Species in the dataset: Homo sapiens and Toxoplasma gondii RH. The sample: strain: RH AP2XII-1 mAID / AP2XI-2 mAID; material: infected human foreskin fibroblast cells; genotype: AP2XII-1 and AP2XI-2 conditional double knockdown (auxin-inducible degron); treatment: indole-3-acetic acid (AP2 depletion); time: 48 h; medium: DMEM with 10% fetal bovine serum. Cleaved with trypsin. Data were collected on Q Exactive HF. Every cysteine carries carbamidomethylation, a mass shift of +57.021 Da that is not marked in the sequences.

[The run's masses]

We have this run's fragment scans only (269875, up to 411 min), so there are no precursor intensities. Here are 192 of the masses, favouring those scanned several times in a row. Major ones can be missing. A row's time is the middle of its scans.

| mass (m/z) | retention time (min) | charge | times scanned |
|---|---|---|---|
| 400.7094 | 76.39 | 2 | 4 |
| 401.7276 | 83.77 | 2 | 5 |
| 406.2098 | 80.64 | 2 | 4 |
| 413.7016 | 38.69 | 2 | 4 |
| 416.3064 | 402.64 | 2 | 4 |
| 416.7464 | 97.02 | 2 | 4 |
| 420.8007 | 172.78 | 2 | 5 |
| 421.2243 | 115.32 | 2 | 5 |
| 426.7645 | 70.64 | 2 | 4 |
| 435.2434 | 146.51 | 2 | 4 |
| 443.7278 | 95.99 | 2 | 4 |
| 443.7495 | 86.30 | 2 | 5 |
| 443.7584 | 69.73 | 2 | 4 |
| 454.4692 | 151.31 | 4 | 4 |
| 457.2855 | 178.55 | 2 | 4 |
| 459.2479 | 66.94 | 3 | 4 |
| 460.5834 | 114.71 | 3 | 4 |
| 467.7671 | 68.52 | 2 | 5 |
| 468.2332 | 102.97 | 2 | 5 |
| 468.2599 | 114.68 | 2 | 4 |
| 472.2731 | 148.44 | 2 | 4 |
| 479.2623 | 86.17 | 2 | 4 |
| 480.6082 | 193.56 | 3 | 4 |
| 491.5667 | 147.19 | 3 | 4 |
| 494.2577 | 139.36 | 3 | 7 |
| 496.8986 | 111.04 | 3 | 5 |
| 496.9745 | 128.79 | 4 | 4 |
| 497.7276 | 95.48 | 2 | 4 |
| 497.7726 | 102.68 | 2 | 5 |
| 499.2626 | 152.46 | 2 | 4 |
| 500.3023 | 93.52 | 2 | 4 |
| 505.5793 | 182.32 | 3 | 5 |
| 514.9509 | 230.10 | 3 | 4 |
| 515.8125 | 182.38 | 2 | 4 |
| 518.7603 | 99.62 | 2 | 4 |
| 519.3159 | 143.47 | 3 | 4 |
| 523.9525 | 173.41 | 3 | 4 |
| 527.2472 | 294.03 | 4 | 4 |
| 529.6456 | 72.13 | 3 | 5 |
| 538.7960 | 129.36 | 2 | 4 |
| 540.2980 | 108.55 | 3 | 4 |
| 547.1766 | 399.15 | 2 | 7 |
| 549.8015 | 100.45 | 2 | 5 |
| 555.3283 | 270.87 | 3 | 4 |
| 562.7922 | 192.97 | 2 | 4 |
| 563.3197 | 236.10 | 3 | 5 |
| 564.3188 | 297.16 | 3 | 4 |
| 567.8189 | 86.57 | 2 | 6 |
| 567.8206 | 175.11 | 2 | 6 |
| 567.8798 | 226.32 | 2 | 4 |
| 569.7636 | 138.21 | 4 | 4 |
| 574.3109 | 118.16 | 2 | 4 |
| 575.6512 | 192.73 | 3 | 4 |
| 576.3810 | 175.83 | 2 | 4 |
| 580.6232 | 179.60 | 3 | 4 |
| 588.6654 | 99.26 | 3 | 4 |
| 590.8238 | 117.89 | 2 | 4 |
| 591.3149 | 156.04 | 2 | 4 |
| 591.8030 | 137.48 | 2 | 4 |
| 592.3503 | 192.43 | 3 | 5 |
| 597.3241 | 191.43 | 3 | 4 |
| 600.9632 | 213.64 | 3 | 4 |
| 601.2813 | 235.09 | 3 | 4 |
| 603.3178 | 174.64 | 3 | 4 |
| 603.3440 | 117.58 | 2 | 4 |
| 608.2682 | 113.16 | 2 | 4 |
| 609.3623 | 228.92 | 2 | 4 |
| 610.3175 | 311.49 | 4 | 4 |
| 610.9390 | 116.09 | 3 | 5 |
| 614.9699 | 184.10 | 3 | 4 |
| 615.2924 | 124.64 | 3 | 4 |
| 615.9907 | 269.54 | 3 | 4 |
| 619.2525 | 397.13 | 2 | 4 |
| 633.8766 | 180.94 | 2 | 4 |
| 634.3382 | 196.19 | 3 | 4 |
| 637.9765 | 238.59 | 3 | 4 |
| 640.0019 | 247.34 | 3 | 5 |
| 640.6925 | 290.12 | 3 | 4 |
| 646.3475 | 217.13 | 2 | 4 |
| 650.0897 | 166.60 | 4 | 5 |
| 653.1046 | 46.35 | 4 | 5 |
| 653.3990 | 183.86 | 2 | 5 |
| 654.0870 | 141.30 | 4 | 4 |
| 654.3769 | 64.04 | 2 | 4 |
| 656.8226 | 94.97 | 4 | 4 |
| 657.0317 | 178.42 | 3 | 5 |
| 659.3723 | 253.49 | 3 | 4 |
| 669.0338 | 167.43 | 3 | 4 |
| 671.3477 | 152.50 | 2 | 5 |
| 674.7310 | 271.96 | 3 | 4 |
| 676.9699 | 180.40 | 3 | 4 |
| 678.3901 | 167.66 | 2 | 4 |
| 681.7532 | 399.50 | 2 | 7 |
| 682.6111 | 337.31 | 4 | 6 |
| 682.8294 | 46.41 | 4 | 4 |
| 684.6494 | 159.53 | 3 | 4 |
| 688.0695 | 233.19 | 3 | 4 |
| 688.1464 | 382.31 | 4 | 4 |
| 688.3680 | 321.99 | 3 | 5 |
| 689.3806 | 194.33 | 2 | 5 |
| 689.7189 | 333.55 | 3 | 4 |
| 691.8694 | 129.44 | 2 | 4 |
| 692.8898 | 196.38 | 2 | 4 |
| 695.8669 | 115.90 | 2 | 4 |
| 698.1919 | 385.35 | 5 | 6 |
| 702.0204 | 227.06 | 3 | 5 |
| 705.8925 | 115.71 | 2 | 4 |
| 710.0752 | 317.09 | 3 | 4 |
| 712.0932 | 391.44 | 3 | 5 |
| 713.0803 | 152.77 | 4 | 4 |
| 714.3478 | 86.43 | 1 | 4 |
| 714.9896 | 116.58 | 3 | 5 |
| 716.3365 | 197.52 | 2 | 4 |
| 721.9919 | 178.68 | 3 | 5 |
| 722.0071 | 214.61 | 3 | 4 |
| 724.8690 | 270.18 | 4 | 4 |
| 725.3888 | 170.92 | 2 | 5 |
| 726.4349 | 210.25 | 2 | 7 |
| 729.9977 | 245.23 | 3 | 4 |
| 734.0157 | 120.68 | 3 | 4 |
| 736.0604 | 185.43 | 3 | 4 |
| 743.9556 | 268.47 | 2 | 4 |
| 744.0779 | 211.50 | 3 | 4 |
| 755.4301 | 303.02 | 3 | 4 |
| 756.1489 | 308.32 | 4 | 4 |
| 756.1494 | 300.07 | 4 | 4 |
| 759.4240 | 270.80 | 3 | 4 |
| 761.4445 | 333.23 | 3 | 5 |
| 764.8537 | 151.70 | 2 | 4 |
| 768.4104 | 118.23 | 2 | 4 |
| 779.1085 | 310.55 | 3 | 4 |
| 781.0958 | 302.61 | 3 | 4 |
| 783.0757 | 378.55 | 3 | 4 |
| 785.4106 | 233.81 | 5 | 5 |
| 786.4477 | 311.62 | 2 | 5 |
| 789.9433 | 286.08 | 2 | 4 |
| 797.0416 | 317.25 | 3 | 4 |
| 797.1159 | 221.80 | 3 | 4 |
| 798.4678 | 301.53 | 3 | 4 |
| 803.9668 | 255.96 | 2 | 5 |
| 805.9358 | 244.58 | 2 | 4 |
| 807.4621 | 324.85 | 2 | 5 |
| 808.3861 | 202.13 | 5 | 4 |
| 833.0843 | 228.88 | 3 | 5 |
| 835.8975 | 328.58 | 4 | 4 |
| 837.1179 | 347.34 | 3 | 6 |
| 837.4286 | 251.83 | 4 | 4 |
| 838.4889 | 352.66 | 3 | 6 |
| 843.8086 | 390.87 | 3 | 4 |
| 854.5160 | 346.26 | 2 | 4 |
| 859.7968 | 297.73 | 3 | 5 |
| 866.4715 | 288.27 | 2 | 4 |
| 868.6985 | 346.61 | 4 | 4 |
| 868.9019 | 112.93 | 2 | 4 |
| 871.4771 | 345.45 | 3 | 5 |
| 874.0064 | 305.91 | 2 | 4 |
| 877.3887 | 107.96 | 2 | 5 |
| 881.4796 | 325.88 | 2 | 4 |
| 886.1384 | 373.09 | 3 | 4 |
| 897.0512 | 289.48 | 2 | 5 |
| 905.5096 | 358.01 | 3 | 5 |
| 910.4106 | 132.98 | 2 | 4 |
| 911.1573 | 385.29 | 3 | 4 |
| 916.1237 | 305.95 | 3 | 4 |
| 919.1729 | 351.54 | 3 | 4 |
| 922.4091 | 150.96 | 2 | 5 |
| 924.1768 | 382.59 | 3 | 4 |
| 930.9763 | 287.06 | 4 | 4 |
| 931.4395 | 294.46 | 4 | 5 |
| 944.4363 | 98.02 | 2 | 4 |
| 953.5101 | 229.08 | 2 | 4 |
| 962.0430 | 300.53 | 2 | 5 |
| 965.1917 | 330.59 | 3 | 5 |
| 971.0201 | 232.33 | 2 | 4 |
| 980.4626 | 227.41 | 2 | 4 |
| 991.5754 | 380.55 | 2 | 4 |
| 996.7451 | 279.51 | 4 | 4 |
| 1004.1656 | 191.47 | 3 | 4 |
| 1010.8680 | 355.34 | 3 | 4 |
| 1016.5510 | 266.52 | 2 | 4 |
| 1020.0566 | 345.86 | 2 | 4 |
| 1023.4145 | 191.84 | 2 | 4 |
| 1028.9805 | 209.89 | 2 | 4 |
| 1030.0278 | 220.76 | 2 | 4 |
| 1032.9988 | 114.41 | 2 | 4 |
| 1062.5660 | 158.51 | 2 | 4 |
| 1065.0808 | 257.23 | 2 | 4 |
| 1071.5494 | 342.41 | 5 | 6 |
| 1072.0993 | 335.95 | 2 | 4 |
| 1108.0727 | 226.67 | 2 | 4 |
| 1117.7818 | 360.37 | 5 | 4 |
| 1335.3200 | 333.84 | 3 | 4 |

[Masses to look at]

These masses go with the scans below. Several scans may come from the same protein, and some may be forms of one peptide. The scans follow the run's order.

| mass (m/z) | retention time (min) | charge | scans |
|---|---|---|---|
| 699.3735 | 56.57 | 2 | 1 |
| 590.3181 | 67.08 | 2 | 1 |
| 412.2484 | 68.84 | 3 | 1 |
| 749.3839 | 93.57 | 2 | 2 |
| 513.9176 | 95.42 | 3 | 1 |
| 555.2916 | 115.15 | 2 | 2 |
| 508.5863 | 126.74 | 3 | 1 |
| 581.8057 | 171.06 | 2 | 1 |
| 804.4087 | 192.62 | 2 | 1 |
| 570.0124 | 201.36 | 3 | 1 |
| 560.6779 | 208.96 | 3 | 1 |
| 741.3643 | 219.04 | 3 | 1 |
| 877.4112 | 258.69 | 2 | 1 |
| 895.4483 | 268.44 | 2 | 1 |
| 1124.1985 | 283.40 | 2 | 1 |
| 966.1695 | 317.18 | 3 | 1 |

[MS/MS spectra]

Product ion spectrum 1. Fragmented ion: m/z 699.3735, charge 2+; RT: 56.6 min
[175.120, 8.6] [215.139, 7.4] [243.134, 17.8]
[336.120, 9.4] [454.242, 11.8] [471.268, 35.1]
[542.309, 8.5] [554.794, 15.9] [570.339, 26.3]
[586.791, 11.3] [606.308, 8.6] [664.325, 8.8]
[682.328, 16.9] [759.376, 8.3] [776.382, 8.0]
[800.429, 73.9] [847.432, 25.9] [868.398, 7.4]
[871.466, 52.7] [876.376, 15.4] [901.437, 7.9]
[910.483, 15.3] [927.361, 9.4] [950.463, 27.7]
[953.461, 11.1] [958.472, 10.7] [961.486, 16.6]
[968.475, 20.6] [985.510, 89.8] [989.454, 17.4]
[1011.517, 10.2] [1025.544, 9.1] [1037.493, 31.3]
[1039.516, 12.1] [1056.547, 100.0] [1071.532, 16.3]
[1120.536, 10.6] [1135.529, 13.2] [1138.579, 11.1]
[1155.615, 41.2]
Peak labels: 175.120 (y1 +R) | 471.268 (y4 +PQA) | 570.339 (y5 +V) | 800.429 (y7 +TE) | 871.466 (y8 +A) | 985.510 (y9 +N) | 1056.547 (y10 +A) | 1155.615 (y11 +V) | 243.134 (b2 +LE) | 454.242 (y4-NH3) | 968.475 (y9-NH3) | 1039.516 (y10-NH3) | 1138.579 (y11-NH3) | 215.139 (a2)
Best match: LEVANATEVPQAR
Estimated confidence: very strong
Other candidates: -
Protein: Kelch motif domain-containing protein (BN1205_026110, B9Q5X3, Toxoplasma gondii)

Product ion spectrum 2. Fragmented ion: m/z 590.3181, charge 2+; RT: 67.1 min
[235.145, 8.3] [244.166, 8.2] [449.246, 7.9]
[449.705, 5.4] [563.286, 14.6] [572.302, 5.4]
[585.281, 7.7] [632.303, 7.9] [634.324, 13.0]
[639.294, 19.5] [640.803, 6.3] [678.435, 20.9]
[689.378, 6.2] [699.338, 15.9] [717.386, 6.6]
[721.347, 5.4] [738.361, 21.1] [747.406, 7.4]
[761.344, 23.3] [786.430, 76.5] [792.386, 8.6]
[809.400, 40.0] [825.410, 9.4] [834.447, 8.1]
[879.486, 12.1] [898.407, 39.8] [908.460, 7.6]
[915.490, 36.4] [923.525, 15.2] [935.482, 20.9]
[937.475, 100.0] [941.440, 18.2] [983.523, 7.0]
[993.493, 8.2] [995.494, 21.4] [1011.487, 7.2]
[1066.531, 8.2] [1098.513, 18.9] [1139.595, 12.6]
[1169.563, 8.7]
Peak labels: 639.294 (y5) | 738.361 (y6 +V) | 809.400 (y7 +A) | 908.460 (y8 +V) | 995.494 (y9 +S) | 1066.531 (y10 +A) | 721.347 (y6-NH3) | 792.386 (y7-NH3) | 244.166 (a3)
Best match: LASVAVGCFQK
Estimated confidence: strong
Other candidates: -
Protein: CBF/Mak21 family protein (BN1205_010855, V4YNC8, Toxoplasma gondii)

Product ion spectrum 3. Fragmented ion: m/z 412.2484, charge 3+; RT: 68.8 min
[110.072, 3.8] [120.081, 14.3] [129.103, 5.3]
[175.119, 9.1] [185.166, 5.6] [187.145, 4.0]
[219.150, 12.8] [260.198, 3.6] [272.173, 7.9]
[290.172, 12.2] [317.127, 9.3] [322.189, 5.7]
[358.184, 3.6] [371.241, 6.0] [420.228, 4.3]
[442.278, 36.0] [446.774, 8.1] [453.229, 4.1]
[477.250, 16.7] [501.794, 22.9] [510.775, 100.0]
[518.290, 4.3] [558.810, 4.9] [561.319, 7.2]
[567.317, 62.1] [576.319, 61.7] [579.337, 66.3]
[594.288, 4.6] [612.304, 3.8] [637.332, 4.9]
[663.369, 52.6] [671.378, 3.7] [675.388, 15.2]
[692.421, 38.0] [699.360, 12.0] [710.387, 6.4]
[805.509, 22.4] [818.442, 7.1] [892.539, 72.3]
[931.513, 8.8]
Peak labels: 175.119 (y1 +R) | 272.173 (y2 +P) | 371.241 (y3 +V) | 442.278 (y4 +A) | 579.337 (y5 +H) | 290.172 (y5++) | 692.421 (y6 +L) | 805.509 (y7 +L) | 892.539 (y8 +S) | 446.774 (y8++) | 675.388 (y6-NH3) | 501.794 (y9-H2O++) | 187.145 (a2) | 322.189 (internal-LHA) | 110.072 (immonium H)
Best match: LTQSLLHAVPR
Estimated confidence: very strong
Other candidates: -
Protein: CBF/Mak21 family protein (BN1205_010855, V4YNC8, Toxoplasma gondii)

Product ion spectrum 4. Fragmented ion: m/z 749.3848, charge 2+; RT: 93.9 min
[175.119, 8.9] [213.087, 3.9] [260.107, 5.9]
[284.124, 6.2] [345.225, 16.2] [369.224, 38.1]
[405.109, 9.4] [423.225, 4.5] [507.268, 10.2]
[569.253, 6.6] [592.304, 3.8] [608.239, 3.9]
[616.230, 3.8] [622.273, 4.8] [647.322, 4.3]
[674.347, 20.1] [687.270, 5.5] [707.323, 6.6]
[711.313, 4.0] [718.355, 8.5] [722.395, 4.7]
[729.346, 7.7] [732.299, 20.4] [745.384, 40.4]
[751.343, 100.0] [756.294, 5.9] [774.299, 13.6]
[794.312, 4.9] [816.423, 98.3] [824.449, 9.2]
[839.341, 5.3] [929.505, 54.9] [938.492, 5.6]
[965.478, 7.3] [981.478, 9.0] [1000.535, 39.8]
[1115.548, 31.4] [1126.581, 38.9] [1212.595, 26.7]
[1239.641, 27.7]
Peak labels: 175.119 (y1 +R) | 674.347 (y6) | 745.384 (y7 +A) | 816.423 (y8 +A) | 929.505 (y9 +L) | 1000.535 (y10 +A) | 569.253 (b6) | 213.087 (internal-DP) | 284.124 (internal-PDA)
Best match: LGDPDALAAAEVAER
Estimated confidence: very strong
Other candidates: -
Protein: CBF/Mak21 family protein (BN1205_010855, V4YNC8, Toxoplasma gondii)

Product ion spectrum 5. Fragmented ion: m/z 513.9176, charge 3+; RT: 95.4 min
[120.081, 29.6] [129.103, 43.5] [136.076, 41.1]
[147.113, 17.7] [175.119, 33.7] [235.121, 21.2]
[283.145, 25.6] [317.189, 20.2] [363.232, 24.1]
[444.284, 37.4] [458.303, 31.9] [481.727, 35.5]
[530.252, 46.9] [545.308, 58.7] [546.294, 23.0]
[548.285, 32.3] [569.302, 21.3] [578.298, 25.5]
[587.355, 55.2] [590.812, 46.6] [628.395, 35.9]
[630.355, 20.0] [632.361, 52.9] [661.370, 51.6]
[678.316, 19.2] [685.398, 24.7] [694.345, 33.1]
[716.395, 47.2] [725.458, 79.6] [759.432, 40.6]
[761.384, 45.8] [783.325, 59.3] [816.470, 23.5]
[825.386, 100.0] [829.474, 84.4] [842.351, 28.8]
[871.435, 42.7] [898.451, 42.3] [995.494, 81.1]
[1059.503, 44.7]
Peak labels: 147.113 (y1 +K) | 694.345 (y6) | 825.386 (y7 +M) | 481.727 (y8++ +H) | 1059.503 (y9 +P) | 530.252 (y9++) | 578.298 (b5) | 129.103 (y1-H2O) | 761.384 (y7-CH4SO) | 898.451 (y8-CH4SO) | 995.494 (y9-CH4SO) | 120.081 (immonium F) | 136.076 (immonium Y)
Best match: VAFYPHMLM[+15.9949]TDAK
Estimated confidence: strong
Other candidates: -
Protein: Cytochrome b (MT-CYB, O20672, Toxoplasma gondii)

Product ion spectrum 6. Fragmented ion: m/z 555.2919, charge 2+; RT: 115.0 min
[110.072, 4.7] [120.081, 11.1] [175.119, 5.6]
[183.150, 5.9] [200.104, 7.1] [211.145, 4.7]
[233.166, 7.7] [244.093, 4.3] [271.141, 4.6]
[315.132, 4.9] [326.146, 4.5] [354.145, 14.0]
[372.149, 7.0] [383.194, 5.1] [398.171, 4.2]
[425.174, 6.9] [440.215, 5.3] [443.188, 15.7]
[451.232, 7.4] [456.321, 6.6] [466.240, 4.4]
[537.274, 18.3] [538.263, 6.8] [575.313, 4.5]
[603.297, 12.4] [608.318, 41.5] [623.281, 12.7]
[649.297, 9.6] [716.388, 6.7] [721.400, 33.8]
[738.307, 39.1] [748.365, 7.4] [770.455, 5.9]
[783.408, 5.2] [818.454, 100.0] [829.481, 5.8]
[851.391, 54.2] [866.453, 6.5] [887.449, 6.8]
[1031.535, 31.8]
Peak labels: 175.119 (y1 +R) | 537.274 (y4 +SFQ) | 608.318 (y5 +A) | 721.400 (y6 +L) | 818.454 (y7 +P) | 120.081 (immonium F)
Best match: GSFPLASFQR
Estimated confidence: very strong
Other candidates: -
Protein: CBF/Mak21 family protein (BN1205_010855, V4YNC8, Toxoplasma gondii)

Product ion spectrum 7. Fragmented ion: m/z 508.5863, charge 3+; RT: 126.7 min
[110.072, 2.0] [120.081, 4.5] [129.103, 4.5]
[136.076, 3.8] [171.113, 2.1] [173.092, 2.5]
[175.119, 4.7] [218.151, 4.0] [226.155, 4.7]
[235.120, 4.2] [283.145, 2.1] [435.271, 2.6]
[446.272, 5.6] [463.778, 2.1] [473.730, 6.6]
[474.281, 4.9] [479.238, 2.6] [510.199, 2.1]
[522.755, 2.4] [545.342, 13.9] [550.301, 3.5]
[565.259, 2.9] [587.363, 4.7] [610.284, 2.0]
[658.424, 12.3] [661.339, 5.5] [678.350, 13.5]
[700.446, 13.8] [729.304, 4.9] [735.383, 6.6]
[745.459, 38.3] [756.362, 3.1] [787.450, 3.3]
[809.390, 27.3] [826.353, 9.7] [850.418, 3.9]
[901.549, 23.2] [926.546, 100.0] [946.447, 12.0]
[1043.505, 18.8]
Against scan 5, the neutral mass is about 15.99 Da lighter. Moved by the same mass, divided by the ion's charge: that scan's y6 to 678.350, y7 to 809.390, y8++ to 473.730, y9 to 1043.505.
Peak labels: 218.151 (y2 +AK) | 678.350 (y6) | 809.390 (y7 +M) | 946.447 (y8 +H) | 473.730 (y8++) | 1043.505 (y9 +P) | 171.113 (b2 +VA) | 129.103 (y1-H2O) | 610.284 (internal-PHMLM) | 110.072 (immonium H) | 120.081 (immonium F) | 136.076 (immonium Y)
Best match: VAFYPHMLMTDAK
Estimated confidence: very strong
Other candidates: -
Protein: Cytochrome b (MT-CYB, O20672, Toxoplasma gondii)
Apparently also in the isolation window: LGVSLVLSAR (2+), giving 175.119 (y1) | 446.272 (y4) | 545.342 (y5) | 658.424 (y6) | 745.459 (y7) | 901.549 (y9)

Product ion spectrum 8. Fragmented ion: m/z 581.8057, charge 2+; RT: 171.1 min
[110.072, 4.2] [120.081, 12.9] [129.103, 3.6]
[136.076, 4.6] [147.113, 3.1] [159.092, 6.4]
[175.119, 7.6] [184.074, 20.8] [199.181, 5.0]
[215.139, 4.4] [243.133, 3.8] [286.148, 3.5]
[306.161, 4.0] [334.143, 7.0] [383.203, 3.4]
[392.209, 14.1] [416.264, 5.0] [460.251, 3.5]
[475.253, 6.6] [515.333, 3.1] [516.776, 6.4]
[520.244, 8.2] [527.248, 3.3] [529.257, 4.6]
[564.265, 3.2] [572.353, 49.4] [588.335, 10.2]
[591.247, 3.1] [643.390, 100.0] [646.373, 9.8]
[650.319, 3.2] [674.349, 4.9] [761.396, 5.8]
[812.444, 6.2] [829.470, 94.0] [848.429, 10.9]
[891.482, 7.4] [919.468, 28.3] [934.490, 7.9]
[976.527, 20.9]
Peak labels: 175.119 (y1 +R) | 416.264 (y3 +LQ) | 515.333 (y4 +V) | 572.353 (y5 +G) | 643.390 (y6 +A) | 829.470 (y7 +W) | 976.527 (y8 +F) | 334.143 (b3 +DAF) | 591.247 (b5 +WA) | 286.148 (y2-NH3) | 812.444 (y7-NH3) | 120.081 (immonium F) | 159.092 (immonium W)
Best match: DAFWAGVLQR
Estimated confidence: very strong
Other candidates: -
Protein: CBF/Mak21 family protein (BN1205_010855, V4YNC8, Toxoplasma gondii)

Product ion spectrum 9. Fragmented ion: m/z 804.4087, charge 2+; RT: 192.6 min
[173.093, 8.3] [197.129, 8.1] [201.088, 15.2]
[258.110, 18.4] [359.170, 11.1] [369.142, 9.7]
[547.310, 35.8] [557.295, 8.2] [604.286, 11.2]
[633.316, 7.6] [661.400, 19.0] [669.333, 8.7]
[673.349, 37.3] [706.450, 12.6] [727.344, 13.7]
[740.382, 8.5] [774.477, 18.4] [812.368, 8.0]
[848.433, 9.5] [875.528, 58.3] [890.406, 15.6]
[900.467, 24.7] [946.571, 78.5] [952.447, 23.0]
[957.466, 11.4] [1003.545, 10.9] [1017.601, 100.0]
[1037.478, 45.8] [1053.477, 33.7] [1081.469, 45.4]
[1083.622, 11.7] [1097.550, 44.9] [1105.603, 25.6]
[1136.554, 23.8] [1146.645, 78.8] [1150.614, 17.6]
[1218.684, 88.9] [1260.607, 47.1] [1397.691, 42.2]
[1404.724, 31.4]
Peak labels: 890.406 (y8) | 1037.478 (y9 +F) | 1136.554 (y10 +V) | 359.170 (b3 +NML) | 673.349 (y12-NH3++)
Best match: NMLLVFGGFHDTTR
Estimated confidence: weak
Other candidates: -
Protein: Kelch motif domain-containing protein (BN1205_026110, B9Q5X3, Toxoplasma gondii), if the peptide is right

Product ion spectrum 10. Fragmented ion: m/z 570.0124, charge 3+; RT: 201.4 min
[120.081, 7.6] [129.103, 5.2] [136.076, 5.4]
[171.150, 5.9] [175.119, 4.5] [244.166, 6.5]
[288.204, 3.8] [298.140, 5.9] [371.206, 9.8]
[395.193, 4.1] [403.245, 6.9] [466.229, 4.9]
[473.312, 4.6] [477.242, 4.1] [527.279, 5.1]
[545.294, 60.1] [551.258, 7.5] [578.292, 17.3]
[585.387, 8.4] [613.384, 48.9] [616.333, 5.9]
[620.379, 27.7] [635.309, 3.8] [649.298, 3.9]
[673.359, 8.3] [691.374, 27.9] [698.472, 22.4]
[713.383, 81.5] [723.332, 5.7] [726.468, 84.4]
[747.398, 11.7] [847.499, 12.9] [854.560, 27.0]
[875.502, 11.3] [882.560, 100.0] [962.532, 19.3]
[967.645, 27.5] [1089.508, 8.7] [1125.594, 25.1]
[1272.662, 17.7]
Peak labels: 545.294 (y5) | 616.333 (y6 +A) | 713.383 (y7 +P) | 403.245 (b3 +RVF) | 613.384 (b5 +PI) | 726.468 (b6 +L) | 882.560 (b8 +VG) | 129.103 (y1-H2O) | 527.279 (y5-H2O) | 585.387 (a5) | 698.472 (a6) | 854.560 (a8) | 298.140 (internal-APE) | 395.193 (internal-PAPE) | 466.229 (internal-PAPEA) | 120.081 (immonium F)
Best match: RVFPILVGLPAPEATK
Estimated confidence: strong
Other candidates: -
Protein: CBF/Mak21 family protein (BN1205_010855, V4YNC8, Toxoplasma gondii)

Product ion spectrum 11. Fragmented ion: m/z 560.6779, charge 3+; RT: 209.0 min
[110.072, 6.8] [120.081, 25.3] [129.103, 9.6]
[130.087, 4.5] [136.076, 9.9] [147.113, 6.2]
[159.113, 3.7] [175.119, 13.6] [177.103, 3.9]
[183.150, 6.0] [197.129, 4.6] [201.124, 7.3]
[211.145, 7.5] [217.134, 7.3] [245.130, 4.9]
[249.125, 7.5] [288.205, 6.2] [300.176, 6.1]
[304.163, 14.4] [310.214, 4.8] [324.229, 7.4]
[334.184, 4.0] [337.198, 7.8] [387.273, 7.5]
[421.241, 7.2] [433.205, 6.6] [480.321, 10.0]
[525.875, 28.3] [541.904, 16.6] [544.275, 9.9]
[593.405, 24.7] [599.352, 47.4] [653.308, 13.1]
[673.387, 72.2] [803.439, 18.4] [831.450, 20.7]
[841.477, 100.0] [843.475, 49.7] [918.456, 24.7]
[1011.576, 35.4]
Peak labels: 147.113 (y1 +K) | 673.387 (y6) | 337.198 (y6++) | 841.477 (y8 +PA) | 421.241 (y8++) | 1011.576 (y10 +GL) | 129.103 (y1-H2O) | 130.087 (y1-NH3) | 324.229 (internal-PIL) | 593.405 (internal-PILVGL) | 120.081 (immonium F)
Best match: VFPILVGLPAPEATKK
Estimated confidence: moderate
Other candidates: -
Protein: CBF/Mak21 family protein (BN1205_010855, V4YNC8, Toxoplasma gondii), if the peptide is right

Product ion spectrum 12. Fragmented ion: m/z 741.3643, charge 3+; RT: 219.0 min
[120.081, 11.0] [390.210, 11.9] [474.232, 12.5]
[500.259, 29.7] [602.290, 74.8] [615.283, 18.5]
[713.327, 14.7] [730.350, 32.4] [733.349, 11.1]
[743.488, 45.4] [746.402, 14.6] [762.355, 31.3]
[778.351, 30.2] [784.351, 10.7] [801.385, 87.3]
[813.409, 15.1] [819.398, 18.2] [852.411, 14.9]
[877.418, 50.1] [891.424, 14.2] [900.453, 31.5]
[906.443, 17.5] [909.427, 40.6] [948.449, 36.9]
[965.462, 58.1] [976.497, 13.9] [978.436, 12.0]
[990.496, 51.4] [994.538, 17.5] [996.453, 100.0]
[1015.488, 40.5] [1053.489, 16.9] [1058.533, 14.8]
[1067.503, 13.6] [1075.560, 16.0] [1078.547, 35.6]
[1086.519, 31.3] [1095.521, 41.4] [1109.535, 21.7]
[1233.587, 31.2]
Peak labels: none
Best match: no confident match

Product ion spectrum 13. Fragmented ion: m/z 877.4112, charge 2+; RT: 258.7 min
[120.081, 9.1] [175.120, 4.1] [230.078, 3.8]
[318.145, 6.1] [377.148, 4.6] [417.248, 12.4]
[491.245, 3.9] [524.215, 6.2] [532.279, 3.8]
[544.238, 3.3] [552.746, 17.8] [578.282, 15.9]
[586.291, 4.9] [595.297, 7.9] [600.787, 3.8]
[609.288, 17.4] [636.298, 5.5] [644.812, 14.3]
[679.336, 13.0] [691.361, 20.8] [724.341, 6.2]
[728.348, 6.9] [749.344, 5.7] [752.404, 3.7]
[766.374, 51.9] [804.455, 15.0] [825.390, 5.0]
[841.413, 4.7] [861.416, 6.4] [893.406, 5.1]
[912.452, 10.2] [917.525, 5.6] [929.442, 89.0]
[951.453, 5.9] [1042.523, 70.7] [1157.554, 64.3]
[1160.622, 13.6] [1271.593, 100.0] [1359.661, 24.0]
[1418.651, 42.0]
Peak labels: 175.120 (y1 +R) | 417.248 (y3 +LE) | 532.279 (y4 +D) | 679.336 (y5 +F) | 766.374 (y6 +S) | 929.442 (y7 +Y) | 1042.523 (y8 +L) | 1157.554 (y9 +D) | 1271.593 (y10 +N) | 636.298 (y10++) | 1418.651 (y11 +F) | 825.390 (b7) | 749.344 (y6-NH3) | 318.145 (b3-H2O) | 230.078 (internal-ND) | 377.148 (internal-FND) | 524.215 (internal-FFND) | 120.081 (immonium F)
Best match: STFFNDLYSFDLER
Estimated confidence: very strong
Other candidates: -
Protein: Kelch motif domain-containing protein (BN1205_026110, B9Q5X3, Toxoplasma gondii)

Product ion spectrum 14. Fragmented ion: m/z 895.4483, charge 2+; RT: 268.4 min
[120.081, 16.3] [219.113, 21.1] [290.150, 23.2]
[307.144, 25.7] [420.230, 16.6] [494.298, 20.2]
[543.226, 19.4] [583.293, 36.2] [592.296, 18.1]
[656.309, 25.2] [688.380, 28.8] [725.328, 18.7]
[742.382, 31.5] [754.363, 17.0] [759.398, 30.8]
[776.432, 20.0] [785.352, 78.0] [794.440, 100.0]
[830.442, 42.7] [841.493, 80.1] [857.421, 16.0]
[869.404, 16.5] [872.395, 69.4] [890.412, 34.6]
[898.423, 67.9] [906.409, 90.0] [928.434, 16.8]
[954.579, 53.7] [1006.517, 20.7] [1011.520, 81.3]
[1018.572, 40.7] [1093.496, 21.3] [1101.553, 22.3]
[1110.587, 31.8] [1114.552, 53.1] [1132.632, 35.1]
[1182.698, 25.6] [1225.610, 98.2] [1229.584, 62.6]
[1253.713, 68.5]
Peak labels: 307.144 (y2 +CK) | 420.230 (y3 +L) | 583.293 (y4 +Y) | 785.352 (y6 +SD) | 1011.520 (y8 +LL) | 1110.587 (y9 +V) | 1225.610 (y10 +D) | 219.113 (b2 +FA) | 290.150 (b3 +A) | 120.081 (immonium F)
Best match: FAAFQDVLLSDYLCK
Estimated confidence: very strong
Other candidates: -
Protein: CBF/Mak21 family protein (BN1205_010855, V4YNC8, Toxoplasma gondii)

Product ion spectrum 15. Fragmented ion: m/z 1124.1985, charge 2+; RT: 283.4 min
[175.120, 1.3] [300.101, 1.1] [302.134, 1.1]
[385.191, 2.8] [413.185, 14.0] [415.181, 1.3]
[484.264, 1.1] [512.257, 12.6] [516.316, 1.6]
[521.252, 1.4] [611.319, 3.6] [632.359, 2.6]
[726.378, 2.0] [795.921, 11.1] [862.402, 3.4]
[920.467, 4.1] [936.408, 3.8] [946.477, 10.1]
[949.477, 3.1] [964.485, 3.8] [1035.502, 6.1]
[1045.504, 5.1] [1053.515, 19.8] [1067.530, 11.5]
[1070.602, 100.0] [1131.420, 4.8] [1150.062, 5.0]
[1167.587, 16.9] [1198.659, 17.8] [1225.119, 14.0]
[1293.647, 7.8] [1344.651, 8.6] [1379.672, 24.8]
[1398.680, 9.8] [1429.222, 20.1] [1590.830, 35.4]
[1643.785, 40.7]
Peak labels: none
Best match: no peptide assigned

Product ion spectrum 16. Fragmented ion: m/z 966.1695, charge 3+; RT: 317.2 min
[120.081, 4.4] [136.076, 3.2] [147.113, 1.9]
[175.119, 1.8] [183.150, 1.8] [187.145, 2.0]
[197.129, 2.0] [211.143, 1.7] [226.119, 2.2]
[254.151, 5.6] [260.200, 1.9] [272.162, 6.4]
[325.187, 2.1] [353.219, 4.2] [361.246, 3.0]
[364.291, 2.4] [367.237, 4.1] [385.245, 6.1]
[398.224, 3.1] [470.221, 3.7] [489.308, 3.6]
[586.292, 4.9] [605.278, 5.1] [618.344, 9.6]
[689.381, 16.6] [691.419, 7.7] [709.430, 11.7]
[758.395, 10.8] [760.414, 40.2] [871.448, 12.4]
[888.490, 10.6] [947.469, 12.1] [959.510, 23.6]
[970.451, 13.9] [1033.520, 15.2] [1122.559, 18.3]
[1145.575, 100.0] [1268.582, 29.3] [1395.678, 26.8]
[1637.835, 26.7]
Peak labels: 147.113 (y1 +K) | 260.200 (y2 +I) | 361.246 (y3 +T) | 489.308 (y4 +Q) | 618.344 (y5 +E) | 689.381 (y6 +A) | 760.414 (y7 +A) | 888.490 (y8 +Q) | 959.510 (y9 +A) | 1145.575 (y11 +GE) | 1395.678 (y13 +SY) | 272.162 (b3 +GLT) | 385.245 (b4 +I) | 871.448 (y8-NH3) | 254.151 (b3-H2O) | 367.237 (b4-H2O) | 709.430 (b8-H2O) | 120.081 (immonium F) | 136.076 (immonium Y)
Best match: GLTIVGSVIQGSFLESYGEAQAAEQTIK
Estimated confidence: strong
Other candidates: -
Protein: Solute carrier family 12 member 4 (SLC12A4, Q9UP95, Homo sapiens)

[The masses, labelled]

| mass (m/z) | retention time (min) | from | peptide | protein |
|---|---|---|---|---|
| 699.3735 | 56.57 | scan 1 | LEVANATEVPQAR | Kelch motif domain-containing protein (B9Q5X3) |
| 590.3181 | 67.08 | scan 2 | LASVAVGCFQK | CBF/Mak21 family protein (V4YNC8) |
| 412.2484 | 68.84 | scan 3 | LTQSLLHAVPR | CBF/Mak21 family protein (V4YNC8) |
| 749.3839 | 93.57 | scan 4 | LGDPDALAAAEVAER | CBF/Mak21 family protein (V4YNC8) |
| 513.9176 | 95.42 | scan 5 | VAFYPHMLM[+15.9949]TDAK | MT-CYB |
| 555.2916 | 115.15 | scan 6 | GSFPLASFQR | CBF/Mak21 family protein (V4YNC8) |
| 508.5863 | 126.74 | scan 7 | VAFYPHMLMTDAK | MT-CYB |
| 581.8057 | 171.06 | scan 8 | DAFWAGVLQR | CBF/Mak21 family protein (V4YNC8) |
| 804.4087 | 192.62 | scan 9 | NMLLVFGGFHDTTR (uncertain) | Kelch motif domain-containing protein (B9Q5X3), if the peptide is right |
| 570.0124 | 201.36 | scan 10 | RVFPILVGLPAPEATK | CBF/Mak21 family protein (V4YNC8) |
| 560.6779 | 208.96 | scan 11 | VFPILVGLPAPEATKK (uncertain) | CBF/Mak21 family protein (V4YNC8), if the peptide is right |
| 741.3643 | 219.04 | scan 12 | not assigned | - |
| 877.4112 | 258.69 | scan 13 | STFFNDLYSFDLER | Kelch motif domain-containing protein (B9Q5X3) |
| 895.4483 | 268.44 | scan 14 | FAAFQDVLLSDYLCK | CBF/Mak21 family protein (V4YNC8) |
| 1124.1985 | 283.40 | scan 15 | not assigned | - |
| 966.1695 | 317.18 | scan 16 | GLTIVGSVIQGSFLESYGEAQAAEQTIK | SLC12A4 |

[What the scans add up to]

- Scans 1 and 13: 2 peptides of Kelch motif domain-containing protein (BN1205_026110, B9Q5X3, Toxoplasma gondii). These scans cover residues 187-199 and 355-368 of its 932 residues. Scan 9 may belong here too.
- Scans 2, 3, 4, 6, 8, 10 and 14: 7 peptides of CBF/Mak21 family protein (BN1205_010855, V4YNC8, Toxoplasma gondii). These scans cover residues 131-140, 151-165, 232-247, 325-335, 381-395, 547-556 and 658-668 of its 674 residues. Scan 11 may belong here too.